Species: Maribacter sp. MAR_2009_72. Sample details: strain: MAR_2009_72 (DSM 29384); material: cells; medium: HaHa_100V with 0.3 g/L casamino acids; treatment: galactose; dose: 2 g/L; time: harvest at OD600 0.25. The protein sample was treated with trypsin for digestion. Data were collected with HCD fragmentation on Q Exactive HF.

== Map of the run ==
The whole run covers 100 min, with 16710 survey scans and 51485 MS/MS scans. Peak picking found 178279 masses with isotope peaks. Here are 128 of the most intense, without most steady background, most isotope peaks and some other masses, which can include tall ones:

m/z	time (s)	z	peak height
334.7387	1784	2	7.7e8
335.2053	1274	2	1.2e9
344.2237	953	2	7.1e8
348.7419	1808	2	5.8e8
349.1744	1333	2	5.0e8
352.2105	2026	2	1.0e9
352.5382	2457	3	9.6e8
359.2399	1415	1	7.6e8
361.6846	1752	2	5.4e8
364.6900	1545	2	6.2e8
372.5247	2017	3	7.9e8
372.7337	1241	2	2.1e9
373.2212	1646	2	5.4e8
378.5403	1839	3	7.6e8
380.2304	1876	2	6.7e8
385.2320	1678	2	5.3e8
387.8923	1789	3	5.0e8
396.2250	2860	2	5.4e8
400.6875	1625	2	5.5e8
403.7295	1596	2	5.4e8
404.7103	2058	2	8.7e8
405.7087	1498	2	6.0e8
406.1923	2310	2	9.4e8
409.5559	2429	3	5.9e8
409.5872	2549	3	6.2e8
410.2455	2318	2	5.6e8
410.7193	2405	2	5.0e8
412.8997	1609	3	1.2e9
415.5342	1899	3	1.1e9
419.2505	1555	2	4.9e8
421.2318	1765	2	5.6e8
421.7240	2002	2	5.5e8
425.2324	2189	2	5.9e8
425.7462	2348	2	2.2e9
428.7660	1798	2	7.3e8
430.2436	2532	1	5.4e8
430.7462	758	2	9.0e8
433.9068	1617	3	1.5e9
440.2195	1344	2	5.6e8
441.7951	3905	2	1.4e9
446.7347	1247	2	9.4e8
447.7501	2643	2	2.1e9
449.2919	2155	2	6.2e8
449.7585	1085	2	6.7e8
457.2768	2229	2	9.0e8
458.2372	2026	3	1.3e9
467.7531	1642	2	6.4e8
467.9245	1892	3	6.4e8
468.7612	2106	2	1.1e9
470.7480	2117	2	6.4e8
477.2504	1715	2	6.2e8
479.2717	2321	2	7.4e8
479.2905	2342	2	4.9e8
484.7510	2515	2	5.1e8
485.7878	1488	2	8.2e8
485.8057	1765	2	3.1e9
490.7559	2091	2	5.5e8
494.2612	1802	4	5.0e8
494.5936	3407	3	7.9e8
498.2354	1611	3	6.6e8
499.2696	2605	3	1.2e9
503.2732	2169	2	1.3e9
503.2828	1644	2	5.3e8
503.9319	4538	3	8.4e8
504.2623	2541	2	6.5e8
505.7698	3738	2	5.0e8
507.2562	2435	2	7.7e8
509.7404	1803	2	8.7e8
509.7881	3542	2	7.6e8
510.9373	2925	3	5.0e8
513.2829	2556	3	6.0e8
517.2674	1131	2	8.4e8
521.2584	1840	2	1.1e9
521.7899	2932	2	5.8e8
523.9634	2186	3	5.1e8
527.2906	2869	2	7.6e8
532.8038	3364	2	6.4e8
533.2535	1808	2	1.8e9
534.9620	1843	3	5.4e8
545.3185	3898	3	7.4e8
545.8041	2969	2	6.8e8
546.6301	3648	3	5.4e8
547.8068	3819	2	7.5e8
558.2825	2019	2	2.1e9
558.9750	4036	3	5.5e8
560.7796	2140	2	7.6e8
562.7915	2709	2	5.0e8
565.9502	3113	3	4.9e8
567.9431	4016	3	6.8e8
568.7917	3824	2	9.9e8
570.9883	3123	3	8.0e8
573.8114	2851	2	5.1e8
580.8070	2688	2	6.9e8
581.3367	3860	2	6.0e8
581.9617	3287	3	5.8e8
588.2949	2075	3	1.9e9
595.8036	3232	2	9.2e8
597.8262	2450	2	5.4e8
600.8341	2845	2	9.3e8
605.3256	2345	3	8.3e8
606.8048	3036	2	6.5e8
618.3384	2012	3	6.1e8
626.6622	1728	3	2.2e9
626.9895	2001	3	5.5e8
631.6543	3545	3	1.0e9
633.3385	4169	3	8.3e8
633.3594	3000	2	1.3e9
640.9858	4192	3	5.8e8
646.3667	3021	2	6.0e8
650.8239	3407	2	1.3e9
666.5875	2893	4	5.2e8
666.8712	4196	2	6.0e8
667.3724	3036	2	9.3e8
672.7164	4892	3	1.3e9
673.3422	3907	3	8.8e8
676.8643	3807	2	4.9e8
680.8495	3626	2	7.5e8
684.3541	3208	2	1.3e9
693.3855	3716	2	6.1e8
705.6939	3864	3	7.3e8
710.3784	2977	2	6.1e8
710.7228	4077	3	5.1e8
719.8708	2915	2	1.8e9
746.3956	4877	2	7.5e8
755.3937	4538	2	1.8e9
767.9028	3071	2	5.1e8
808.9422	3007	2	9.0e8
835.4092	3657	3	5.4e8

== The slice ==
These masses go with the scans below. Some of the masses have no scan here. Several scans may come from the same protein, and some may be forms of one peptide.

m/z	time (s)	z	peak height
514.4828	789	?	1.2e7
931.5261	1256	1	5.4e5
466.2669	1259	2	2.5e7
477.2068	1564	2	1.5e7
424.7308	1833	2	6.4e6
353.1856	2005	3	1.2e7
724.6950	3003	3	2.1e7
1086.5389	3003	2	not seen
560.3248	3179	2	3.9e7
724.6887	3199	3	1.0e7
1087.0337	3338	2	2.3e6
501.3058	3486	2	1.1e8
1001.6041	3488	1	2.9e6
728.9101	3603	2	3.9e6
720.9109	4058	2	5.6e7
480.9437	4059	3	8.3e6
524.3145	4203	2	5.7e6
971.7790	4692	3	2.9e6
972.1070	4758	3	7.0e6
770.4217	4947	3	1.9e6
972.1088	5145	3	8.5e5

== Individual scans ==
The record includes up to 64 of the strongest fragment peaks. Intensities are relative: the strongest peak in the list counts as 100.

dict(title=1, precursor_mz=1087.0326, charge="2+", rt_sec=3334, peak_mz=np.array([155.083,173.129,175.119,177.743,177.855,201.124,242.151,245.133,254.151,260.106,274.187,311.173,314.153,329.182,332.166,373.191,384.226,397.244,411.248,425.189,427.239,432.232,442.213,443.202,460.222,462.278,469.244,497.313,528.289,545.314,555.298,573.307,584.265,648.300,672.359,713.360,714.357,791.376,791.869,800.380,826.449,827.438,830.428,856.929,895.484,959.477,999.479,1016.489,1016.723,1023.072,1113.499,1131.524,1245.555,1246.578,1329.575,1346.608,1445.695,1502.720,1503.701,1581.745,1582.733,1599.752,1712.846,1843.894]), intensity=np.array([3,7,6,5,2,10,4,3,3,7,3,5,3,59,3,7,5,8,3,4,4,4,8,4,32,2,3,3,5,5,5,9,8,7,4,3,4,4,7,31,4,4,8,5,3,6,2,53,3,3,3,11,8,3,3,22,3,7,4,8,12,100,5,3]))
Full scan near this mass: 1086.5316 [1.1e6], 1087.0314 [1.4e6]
Peak identities: none made
Call: not identified

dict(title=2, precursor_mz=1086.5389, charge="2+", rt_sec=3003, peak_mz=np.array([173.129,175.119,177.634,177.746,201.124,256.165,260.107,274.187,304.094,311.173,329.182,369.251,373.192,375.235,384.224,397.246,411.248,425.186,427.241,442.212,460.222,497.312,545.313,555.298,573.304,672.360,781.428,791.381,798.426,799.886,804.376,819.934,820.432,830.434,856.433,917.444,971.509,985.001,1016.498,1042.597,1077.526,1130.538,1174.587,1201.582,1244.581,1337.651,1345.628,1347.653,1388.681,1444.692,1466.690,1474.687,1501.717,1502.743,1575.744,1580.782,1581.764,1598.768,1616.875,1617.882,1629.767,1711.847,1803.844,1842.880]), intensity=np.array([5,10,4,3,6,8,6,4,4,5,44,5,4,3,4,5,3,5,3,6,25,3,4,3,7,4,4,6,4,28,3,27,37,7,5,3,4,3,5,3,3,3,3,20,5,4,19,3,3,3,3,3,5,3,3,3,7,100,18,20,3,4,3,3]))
Peak identities:
  175.119 y1
  274.187 y2
  411.248 y3
  672.360 y6
  830.434 y8
  1016.498 y10
  1130.538 y11
  1244.581 y12
  1345.628 y13
  1444.692 y14
  1501.717 y15
  1598.768 y16
  799.886 y16 2+
  1711.847 y17
  856.433 y17 2+
  1842.880 y18
  201.124 b2
  329.182 b3
  460.222 b4
  573.304 b5
  1580.782 y16-H2O
  1581.764 y16-NH3
  791.381 y16-NH3 2+
  311.173 b3-H2O
  442.212 b4-H2O
  555.298 b5-H2O
  173.129 a2
  545.313 a5
  1077.526 precursor-NH3 2+
  260.107 QM internal
  373.192 LQM internal
Call: SLQMLPGVTNNGEGTGGFHVR selected as M+1
Confidence: secure, 99%

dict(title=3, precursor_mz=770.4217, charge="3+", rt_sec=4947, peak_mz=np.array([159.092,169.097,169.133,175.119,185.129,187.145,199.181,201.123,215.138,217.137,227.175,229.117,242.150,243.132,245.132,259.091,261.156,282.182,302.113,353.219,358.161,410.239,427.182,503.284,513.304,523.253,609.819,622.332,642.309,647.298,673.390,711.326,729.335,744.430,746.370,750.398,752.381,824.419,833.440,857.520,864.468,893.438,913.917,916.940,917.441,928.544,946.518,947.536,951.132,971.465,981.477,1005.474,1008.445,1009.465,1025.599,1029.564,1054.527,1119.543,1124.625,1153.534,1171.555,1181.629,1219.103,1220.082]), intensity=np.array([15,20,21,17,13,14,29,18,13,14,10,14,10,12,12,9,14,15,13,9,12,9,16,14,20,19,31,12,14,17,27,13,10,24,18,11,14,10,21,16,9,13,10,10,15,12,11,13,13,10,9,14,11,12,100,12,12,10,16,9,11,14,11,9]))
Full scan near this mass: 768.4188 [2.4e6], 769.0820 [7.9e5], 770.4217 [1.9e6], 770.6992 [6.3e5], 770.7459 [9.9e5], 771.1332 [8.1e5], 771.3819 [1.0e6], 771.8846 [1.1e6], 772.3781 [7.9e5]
Peak identities:
  261.156 y2
  503.284 y4
  673.390 y6
  744.430 y7
  857.520 y8
  928.544 y9
  1025.599 y10
  513.304 y10 2+
  185.129 b2
  642.309 b6
  729.335 b7
  971.465 b9
  1171.555 b11
  711.326 b7-H2O
  824.419 b8-H2O
  1153.534 b11-H2O
  242.150 LAG internal
  282.182 ALP internal
  353.219 ALPA internal
  410.239 PALAG internal
Call: AINDDLSIEEALPALAGILENK
Confidence: probable, 90%

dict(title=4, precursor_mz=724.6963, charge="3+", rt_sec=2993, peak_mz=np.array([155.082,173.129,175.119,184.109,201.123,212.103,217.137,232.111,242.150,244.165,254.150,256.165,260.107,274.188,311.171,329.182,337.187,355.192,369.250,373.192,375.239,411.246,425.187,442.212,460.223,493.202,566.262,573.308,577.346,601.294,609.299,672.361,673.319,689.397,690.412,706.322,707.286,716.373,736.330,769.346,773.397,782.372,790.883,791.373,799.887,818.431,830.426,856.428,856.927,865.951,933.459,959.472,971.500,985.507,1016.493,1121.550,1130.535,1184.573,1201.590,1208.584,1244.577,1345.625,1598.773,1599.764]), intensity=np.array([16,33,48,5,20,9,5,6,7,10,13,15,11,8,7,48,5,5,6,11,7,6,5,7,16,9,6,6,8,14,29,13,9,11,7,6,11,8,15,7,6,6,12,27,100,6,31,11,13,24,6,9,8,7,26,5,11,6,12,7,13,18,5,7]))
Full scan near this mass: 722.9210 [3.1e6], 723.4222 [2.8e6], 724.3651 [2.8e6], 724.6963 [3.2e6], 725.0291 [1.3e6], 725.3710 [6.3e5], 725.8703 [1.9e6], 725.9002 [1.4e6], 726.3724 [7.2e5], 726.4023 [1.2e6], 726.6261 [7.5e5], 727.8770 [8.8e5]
Peak identities:
  175.119 y1
  274.188 y2
  411.246 y3
  672.361 y6
  830.426 y8
  959.472 y9
  1016.493 y10
  1130.535 y11
  1244.577 y12
  1345.625 y13
  673.319 y13 2+
  1598.773 y16
  799.887 y16 2+
  856.428 y17 2+
  201.123 b2
  329.182 b3
  460.223 b4
  573.308 b5
  790.883 y16-H2O 2+
  791.373 y16-NH3 2+
  311.171 b3-H2O
  442.212 b4-H2O
  173.129 a2
  155.082 PG internal
  232.111 QM-CO internal
  242.150 LQ internal
  254.150 PGV internal
  260.107 QM internal
  373.192 LQM internal
  856.927 y17 2+ iso1
  1599.764 y16 iso1
Call: SLQMLPGVTNNGEGTGGFHVR selected as M+1
Confidence: secure, 99%

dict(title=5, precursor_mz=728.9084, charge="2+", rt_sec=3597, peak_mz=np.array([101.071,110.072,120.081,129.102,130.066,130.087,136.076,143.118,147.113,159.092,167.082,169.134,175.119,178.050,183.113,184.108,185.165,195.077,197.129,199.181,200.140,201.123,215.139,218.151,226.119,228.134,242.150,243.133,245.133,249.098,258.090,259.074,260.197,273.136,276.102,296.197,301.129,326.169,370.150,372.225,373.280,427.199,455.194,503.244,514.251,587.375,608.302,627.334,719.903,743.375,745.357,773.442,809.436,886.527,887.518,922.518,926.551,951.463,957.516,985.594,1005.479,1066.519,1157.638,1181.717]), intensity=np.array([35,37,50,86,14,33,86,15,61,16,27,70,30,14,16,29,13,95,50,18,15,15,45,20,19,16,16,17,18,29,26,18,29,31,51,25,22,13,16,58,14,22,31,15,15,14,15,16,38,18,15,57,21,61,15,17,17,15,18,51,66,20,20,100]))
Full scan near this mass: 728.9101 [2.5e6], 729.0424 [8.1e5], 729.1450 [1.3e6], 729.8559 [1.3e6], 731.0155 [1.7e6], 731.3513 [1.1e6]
Peak identities:
  147.113 y1
  260.197 y2
  373.280 y3
  587.375 y5
  773.442 y7
  886.527 y8
  985.594 y9
  1181.717 y11
  276.102 b2
  129.102 y1-H2O
  130.087 y1-NH3
  258.090 b2-H2O
  259.074 b2-NH3
  455.194 b4-NH3
  1066.519 b10-H2O
  101.071 a1
  719.903 precursor-H2O 2+
  296.197 PVV internal
Call: QM[+15.9949]PVVLGEVDILK
Confidence: secure, 99%

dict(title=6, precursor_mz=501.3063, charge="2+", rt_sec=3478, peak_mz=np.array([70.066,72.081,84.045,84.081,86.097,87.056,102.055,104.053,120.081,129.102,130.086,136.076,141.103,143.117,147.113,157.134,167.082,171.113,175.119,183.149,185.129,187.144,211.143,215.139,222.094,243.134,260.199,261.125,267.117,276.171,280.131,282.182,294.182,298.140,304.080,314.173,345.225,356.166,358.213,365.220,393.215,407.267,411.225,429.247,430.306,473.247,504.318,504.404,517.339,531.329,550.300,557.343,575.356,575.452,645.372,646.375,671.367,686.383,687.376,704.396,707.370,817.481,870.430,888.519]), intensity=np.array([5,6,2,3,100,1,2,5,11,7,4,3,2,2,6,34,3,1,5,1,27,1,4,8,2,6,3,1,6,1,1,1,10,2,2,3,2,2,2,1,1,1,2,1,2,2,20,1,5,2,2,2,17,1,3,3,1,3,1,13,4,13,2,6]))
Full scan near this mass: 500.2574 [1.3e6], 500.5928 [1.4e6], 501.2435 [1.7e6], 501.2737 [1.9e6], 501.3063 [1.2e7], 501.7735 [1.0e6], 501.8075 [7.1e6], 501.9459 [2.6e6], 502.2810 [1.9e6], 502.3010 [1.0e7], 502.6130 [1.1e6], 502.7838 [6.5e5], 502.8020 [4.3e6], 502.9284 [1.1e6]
Peak identities:
  147.113 y1
  294.182 y2
  407.267 y3
  504.318 y4
  575.356 y5
  704.396 y6
  817.481 y7
  888.519 y8
  185.129 b2
  129.102 y1-H2O
  130.086 y1-NH3
  276.171 y2-H2O
  686.383 y6-H2O
  687.376 y6-NH3
  157.134 a2
  183.149 PL-CO internal
  211.143 PL internal
  215.139 LE-CO internal
  243.134 LE internal
  280.131 EAP-H2O internal
  282.182 APL internal
  298.140 EAP internal
  314.173 ALE internal
  358.213 PLF internal
  411.225 LEAP internal
  429.247 APLF internal
  70.066 P immonium
  84.045 E-H2O immonium
  84.081 K-NH3 immonium
  86.097 L/I immonium
  102.055 E immonium
  120.081 F immonium
Call: LALEAPLFK
Confidence: secure, 99%

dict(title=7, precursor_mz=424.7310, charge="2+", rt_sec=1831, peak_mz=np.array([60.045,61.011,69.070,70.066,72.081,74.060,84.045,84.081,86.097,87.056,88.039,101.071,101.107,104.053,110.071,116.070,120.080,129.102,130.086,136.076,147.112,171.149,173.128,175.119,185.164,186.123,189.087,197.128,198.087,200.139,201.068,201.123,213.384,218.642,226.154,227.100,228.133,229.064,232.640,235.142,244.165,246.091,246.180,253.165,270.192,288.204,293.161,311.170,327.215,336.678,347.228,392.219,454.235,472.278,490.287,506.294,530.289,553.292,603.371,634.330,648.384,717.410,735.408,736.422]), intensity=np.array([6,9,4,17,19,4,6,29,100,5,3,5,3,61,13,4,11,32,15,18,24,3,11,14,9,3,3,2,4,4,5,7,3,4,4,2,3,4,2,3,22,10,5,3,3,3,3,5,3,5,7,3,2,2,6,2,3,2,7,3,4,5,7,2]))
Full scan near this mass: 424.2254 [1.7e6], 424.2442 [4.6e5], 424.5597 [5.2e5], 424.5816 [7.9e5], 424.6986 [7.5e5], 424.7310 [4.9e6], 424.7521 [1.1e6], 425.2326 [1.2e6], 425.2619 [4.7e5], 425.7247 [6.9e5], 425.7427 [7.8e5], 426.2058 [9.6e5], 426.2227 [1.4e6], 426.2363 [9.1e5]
Peak identities:
  147.112 y1
  246.180 y2
  347.228 y3
  490.287 y4
  603.371 y5
  717.410 y6
  246.091 b2
  129.102 y1-H2O
  130.086 y1-NH3
  472.278 y4-H2O
  229.064 b2-NH3
  173.128 TV-CO internal
  200.139 NI-CO internal
  201.123 TV internal
  228.133 NI internal
  72.081 V immonium
  74.060 T immonium
  84.081 K-NH3 immonium
  86.097 L/I immonium
  87.056 N immonium
  101.107 K immonium
  104.053 M immonium
Call: MNIE[+14.0157]TVK
Confidence: probable, 90%

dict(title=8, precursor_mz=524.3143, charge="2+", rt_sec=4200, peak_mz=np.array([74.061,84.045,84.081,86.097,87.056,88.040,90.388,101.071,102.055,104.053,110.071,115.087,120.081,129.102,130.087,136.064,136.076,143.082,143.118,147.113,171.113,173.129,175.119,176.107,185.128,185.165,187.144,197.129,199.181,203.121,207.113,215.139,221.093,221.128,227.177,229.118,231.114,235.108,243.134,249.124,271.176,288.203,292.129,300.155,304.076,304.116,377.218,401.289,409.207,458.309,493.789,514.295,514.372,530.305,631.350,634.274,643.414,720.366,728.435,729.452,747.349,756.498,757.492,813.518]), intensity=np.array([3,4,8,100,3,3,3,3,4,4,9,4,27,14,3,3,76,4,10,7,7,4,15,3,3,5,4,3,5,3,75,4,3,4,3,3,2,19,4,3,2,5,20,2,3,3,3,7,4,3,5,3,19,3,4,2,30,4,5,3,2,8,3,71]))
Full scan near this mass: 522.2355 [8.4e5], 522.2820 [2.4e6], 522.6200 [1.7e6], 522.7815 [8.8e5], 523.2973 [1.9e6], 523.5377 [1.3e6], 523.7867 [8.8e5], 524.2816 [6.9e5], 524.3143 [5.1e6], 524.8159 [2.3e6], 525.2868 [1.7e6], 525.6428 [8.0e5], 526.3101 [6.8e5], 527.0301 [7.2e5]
Peak identities:
  175.119 y1
  288.203 y2
  401.289 y3
  514.372 y4
  643.414 y5
  756.498 y6
  813.518 y7
  235.108 b2
  292.129 b3
  271.176 y2-NH3
  207.113 a2
  143.118 GL-CO internal
  171.113 GL internal
  199.181 LL-CO internal
  215.139 LE-CO internal
  221.093 YG internal
  227.177 LL internal
  243.134 LE internal
  300.155 GLE internal
  84.045 E-H2O immonium
  86.097 L/I immonium
  102.055 E immonium
  136.076 Y immonium
Call: AYGLELLLR
Confidence: secure, 99%

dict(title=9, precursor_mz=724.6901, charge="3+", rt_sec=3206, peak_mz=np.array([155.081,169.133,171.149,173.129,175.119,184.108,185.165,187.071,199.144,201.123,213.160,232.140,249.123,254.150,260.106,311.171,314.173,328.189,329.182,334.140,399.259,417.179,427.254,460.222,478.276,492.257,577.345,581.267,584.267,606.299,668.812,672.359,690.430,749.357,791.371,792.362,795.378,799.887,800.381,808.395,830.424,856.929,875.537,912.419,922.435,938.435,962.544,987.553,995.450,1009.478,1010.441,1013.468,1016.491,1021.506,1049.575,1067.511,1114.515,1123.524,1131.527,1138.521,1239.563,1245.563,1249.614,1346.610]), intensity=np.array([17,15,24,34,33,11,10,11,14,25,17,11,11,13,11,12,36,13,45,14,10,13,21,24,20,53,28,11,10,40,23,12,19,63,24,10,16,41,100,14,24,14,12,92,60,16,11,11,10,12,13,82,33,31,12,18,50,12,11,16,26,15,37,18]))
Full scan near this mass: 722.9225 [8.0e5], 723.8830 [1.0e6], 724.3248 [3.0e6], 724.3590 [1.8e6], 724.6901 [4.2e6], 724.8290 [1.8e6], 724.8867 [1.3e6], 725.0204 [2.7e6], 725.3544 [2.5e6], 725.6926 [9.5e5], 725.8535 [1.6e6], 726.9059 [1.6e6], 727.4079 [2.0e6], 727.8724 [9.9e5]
Peak identities:
  175.119 y1
  672.359 y6
  830.424 y8
  1016.491 y10
  1131.527 y11
  1245.563 y12
  1346.610 y13
  800.381 y16 2+
  856.929 y17 2+
  922.435 y18 2+
  201.123 b2
  329.182 b3
  460.222 b4
  791.371 y16-H2O 2+
  311.171 b3-H2O
  173.129 a2
  254.150 PGV internal
  584.267 PGVTNN[+0.9840] internal
Call: SLQMLPGVTNN[+0.9840]GEGTGGFHVR
Confidence: probable, 95%

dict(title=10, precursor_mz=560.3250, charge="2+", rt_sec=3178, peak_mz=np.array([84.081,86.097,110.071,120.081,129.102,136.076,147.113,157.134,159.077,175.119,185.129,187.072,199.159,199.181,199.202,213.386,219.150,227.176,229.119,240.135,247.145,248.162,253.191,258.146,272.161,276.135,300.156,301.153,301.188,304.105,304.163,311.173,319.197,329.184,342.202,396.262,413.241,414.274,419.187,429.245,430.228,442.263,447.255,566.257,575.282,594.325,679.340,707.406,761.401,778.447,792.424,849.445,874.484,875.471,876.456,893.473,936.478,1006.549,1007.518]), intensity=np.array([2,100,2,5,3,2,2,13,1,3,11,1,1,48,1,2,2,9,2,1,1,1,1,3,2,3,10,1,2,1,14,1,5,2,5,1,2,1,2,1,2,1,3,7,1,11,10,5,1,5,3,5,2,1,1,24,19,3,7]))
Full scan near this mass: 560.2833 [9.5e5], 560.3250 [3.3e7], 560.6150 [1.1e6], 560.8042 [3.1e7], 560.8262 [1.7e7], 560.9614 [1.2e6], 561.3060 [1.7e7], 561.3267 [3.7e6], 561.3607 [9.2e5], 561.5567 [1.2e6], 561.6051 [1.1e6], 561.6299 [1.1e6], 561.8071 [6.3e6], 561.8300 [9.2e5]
Peak identities:
  147.113 y1
  248.162 y2
  319.197 y3
  447.255 y4
  594.325 y5
  707.406 y6
  778.447 y7
  893.473 y8
  1006.549 y9
  227.176 b2
  342.202 b3
  413.241 b4
  129.102 y1-H2O
  301.188 y3-H2O
  429.245 y4-H2O
  430.228 y4-NH3
  199.181 a2
  159.077 DA-CO internal
  187.072 DA internal
  229.119 ID internal
  276.135 FQ internal
  300.156 IDA internal
  301.153 QAT internal
  84.081 K-NH3 immonium
  86.097 L/I immonium
  120.081 F immonium
Call: IIDAIFQATK
Confidence: secure, 99%
Probable second peptide in the scan: IASGLLFDER (2+), giving y1 175.119, b2 185.129, b3 272.161, y2 304.163, b4 329.184, y3 419.187, b5 442.263, y4 566.257, y5 679.340, y6 792.424, y7 849.445, y8 936.478, y9 1007.518

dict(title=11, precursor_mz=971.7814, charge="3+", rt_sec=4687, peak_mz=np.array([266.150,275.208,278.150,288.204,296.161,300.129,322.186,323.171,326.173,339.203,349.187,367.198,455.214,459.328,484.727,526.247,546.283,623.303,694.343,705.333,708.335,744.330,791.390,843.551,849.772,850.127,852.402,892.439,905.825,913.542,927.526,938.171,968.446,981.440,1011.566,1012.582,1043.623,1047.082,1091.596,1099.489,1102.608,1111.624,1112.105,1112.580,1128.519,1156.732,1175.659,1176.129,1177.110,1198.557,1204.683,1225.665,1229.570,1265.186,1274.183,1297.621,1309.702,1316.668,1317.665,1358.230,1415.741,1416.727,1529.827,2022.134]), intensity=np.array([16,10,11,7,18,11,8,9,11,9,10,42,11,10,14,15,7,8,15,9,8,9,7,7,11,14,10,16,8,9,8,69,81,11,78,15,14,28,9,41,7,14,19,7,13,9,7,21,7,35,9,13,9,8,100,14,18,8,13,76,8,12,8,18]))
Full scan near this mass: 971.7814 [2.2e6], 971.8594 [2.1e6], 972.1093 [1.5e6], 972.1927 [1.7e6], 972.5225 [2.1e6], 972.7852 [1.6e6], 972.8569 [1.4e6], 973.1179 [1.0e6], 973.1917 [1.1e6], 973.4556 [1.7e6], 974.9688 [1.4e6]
Peak identities:
  322.186 y2
  708.335 y5
  968.446 y7
  484.727 y7 2+
  1099.489 y8
  1198.557 y9
  1297.621 y10
  705.333 b6
  852.402 b7
  981.440 b8
  1128.519 b9
  1229.570 b10
  744.330 b13 2+
Call: SGFYHLFEFTSNGEVVMPYEQEFR
Confidence: secure, 99%

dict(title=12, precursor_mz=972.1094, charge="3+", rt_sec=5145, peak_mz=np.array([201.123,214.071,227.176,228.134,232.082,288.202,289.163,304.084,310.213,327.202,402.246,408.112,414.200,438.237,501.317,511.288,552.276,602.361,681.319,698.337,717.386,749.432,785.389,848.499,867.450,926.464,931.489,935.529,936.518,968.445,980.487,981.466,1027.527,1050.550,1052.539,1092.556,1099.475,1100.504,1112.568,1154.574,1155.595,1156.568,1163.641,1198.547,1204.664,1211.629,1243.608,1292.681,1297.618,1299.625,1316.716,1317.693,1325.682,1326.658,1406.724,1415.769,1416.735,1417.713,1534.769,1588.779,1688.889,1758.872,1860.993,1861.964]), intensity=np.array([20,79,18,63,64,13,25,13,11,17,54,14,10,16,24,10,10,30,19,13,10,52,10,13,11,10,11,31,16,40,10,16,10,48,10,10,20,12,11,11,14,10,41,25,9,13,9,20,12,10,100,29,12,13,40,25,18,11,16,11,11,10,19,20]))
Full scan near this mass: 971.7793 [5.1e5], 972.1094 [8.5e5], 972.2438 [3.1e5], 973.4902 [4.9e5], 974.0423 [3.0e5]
Peak identities:
  968.445 y7
  1099.475 y8
  1198.547 y9
  1297.618 y10
Call: SGFYHLFEFTSN[+0.9840]GEVVMPYEQEFR
Confidence: uncertain, 40%
Could also be: SGFYHLFEFTSNGEVVMPYEQEFR selected as M+1 [outside chance, 20%]
A deamidated peptide is hard to tell from a heavier isotope of the unmodified one.

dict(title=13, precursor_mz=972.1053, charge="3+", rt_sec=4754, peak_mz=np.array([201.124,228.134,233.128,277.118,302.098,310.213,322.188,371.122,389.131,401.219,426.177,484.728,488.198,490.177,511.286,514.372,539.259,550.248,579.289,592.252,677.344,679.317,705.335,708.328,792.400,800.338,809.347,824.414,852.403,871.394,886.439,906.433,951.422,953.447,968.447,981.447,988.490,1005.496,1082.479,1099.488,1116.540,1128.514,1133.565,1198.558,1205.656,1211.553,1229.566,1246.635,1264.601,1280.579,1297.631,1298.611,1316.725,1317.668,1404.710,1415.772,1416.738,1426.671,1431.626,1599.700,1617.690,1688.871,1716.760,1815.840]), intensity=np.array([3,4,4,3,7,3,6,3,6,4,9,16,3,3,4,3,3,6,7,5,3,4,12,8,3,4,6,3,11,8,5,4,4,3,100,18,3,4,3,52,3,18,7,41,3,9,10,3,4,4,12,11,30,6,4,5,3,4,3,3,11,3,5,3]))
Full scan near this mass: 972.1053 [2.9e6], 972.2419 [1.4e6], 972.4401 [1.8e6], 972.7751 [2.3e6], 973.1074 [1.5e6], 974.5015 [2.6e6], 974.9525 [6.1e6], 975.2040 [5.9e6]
Relative to scan 11, this peptide measures about 0.97 Da heavier. Shared peaks include scan 11's b10, y2, y5, y7, y7 2+, y8, y9 and y10.
Peak identities:
  322.188 y2
  579.289 y4
  708.328 y5
  871.394 y6
  968.447 y7
  484.728 y7 2+
  1099.488 y8
  550.248 y8 2+
  1198.558 y9
  1297.631 y10
  1426.671 y11
  592.252 b5
  705.335 b6
  852.403 b7
  981.447 b8
  1128.514 b9
  1229.566 b10
  1431.626 b12
  1617.690 b14
  809.347 b14 2+
  1716.760 b15
  1815.840 b16
  951.422 y7-NH3
  1211.553 b10-H2O
  800.338 b14-H2O 2+
  677.344 a6
  824.414 a7
  953.447 a8
  277.118 FE internal
  302.098 N[+0.9840]GE internal
  389.131 SN[+0.9840]GE internal
Call: SGFYHLFEFTSN[+0.9840]GEVVMPYEQEFR
Confidence: probable, 95%

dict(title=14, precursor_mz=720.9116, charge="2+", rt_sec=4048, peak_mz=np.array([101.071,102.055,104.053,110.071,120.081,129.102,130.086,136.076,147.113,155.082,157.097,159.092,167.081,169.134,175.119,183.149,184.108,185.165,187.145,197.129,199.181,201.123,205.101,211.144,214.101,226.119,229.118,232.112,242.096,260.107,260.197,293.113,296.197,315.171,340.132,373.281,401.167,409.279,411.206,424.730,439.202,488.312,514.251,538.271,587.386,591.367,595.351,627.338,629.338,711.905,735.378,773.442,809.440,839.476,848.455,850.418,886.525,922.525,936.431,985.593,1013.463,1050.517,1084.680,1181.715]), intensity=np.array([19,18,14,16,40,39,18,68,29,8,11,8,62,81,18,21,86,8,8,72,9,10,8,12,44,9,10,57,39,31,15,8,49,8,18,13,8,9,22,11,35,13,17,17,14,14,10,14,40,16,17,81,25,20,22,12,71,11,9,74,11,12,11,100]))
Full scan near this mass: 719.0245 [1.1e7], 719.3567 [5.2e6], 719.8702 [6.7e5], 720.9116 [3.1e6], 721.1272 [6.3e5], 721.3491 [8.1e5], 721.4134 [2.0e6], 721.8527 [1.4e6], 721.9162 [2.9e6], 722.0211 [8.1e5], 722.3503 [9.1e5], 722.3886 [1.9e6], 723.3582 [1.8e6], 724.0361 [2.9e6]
Relative to scan 5, this peptide measures about 15.99 Da lighter. Shared peaks include scan 5's y1, y2, y3, y7, y8, y9 and y11. Moved by the same mass: scan 5's b2 to 260.107.
Peak identities:
  147.113 y1
  260.197 y2
  373.281 y3
  488.312 y4
  773.442 y7
  886.525 y8
  985.593 y9
  1181.715 y11
  591.367 y11 2+
  260.107 b2
  129.102 y1-H2O
  130.086 y1-NH3
  242.096 b2-H2O
  340.132 b3-NH3
  439.202 b4-NH3
  538.271 b5-NH3
  101.071 a1
  232.112 a2
  711.905 precursor-H2O 2+
  169.134 PV-CO internal
  197.129 PV internal
  201.123 EV-CO internal
  229.118 EV internal
  296.197 PVV internal
  401.167 GEVD internal
  409.279 PVVL internal
  102.055 E immonium
  104.053 M immonium
Call: QMPVVLGEVDILK
Confidence: secure, 99%

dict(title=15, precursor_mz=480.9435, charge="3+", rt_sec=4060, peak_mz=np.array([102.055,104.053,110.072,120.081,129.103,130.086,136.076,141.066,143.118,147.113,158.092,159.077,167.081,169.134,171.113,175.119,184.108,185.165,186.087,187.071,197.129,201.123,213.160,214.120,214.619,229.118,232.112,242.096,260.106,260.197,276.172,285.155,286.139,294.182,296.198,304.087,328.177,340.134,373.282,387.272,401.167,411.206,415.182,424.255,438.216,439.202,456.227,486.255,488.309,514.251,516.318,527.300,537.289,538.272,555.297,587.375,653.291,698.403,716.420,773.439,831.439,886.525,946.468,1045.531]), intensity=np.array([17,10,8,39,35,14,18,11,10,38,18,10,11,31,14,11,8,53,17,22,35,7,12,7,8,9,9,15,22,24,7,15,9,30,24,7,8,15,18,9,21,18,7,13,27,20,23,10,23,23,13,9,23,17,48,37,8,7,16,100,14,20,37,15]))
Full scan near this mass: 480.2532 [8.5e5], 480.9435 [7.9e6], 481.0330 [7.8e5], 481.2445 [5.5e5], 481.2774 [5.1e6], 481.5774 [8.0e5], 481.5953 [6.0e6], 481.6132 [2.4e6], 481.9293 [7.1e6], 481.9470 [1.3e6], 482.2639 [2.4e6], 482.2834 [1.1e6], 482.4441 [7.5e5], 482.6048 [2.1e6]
The same neutral mass as scan 14, in a different charge state and at about the same time. The peaks in common include scan 14's b2, y1, y2, y3, y4, y7 and y8.
Peak identities:
  147.113 y1
  260.197 y2
  373.282 y3
  488.309 y4
  587.375 y5
  716.420 y6
  773.439 y7
  886.525 y8
  260.106 b2
  456.227 b4
  555.297 b5
  129.103 y1-H2O
  130.086 y1-NH3
  698.403 y6-H2O
  242.096 b2-H2O
  340.134 b3-NH3
  438.216 b4-H2O
  439.202 b4-NH3
  537.289 b5-H2O
  538.272 b5-NH3
  232.112 a2
  527.300 a5
  143.118 LG-CO internal
  159.077 GE-CO internal
  169.134 PV-CO internal
  171.113 LG internal
  185.165 VL-CO internal
  187.071 GE internal
  197.129 PV internal
  201.123 EV-CO internal
  213.160 VL internal
  229.118 EV internal
  286.139 GEV internal
  296.198 PVV internal
  401.167 GEVD internal
  102.055 E immonium
  104.053 M immonium
Call: QMPVVLGEVDILK
Confidence: secure, 99%

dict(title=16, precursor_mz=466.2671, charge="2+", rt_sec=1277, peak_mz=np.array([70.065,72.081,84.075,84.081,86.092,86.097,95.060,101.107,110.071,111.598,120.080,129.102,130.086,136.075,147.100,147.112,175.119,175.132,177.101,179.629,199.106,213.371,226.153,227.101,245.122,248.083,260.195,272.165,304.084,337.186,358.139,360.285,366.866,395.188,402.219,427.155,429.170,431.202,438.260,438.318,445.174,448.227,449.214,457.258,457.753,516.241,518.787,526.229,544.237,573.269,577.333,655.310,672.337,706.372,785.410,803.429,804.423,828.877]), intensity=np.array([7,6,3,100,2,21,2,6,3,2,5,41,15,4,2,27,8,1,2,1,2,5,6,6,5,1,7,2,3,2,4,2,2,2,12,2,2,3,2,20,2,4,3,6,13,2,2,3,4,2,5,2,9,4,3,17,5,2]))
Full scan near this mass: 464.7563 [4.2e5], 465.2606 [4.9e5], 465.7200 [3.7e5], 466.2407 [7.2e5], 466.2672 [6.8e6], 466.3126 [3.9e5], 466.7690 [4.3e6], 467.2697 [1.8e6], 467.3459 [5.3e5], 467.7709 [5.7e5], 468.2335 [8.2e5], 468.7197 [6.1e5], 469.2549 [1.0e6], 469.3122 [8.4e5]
Peak identities:
  147.112 y1
  260.195 y2
  577.333 y5
  706.372 y6
  803.429 y7
  402.219 y7 2+
  226.153 b2
  573.269 b5
  672.337 b6
  785.410 b7
  129.102 y1-H2O
  130.086 y1-NH3
  337.186 b3-H2O
  655.310 b6-NH3
  101.107 a1
  457.258 precursor-H2O 2+
  457.753 precursor-NH3 2+
  358.139 PEM internal
  445.174 PEMS internal
  544.237 PEMSV internal
  70.065 P immonium
  72.081 V immonium
  84.081 K-NH3 immonium
  86.097 L/I immonium
Call: KPEMSVLK
Confidence: secure, 99%

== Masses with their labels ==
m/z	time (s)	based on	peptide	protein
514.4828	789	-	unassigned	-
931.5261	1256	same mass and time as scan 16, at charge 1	KPEMSVLK	TonB-dependent Receptor Plug Domain (A0ABY0UDL7)
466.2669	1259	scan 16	KPEMSVLK	TonB-dependent Receptor Plug Domain (A0ABY0UDL7)
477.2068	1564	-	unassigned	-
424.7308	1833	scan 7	MNIE[+14.0157]TVK	TonB-dependent Receptor Plug Domain (A0ABY0UDL7)
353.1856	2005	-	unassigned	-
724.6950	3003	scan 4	SLQMLPGVTNNGEGTGGFHVR selected as M+1	TonB-dependent Receptor Plug Domain (A0ABY0UDL7)
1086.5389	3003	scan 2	SLQMLPGVTNNGEGTGGFHVR selected as M+1	TonB-dependent Receptor Plug Domain (A0ABY0UDL7)
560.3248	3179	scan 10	IIDAIFQATK	-
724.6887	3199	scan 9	SLQMLPGVTNN[+0.9840]GEGTGGFHVR	TonB-dependent Receptor Plug Domain (A0ABY0UDL7)
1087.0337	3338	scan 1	unassigned	-
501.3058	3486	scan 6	LALEAPLFK	TonB-dependent Receptor Plug Domain (A0ABY0UDL7)
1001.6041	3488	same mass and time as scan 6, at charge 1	LALEAPLFK	TonB-dependent Receptor Plug Domain (A0ABY0UDL7)
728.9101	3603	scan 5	QM[+15.9949]PVVLGEVDILK	TonB-dependent Receptor Plug Domain (A0ABY0UDL7)
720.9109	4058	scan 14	QMPVVLGEVDILK	TonB-dependent Receptor Plug Domain (A0ABY0UDL7)
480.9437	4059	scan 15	QMPVVLGEVDILK	TonB-dependent Receptor Plug Domain (A0ABY0UDL7)
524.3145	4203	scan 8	AYGLELLLR	a variant or close relative of TonB-dependent Receptor Plug Domain (A0ABY0UDL7)
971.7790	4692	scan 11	SGFYHLFEFTSNGEVVMPYEQEFR	-
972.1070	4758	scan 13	SGFYHLFEFTSN[+0.9840]GEVVMPYEQEFR	-
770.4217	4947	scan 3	AINDDLSIEEALPALAGILENK	-
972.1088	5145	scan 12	SGFYHLFEFTSN[+0.9840]GEVVMPYEQEFR (only a guess)	-

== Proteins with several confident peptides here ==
- Scans 2, 4, 5, 6, 7, 8, 9, 14, 15 and 16: 6 peptides of TonB-dependent Receptor Plug Domain (SAMN05192545_1519, A0ABY0UDL7, Maribacter dokdonensis) or of its close relatives.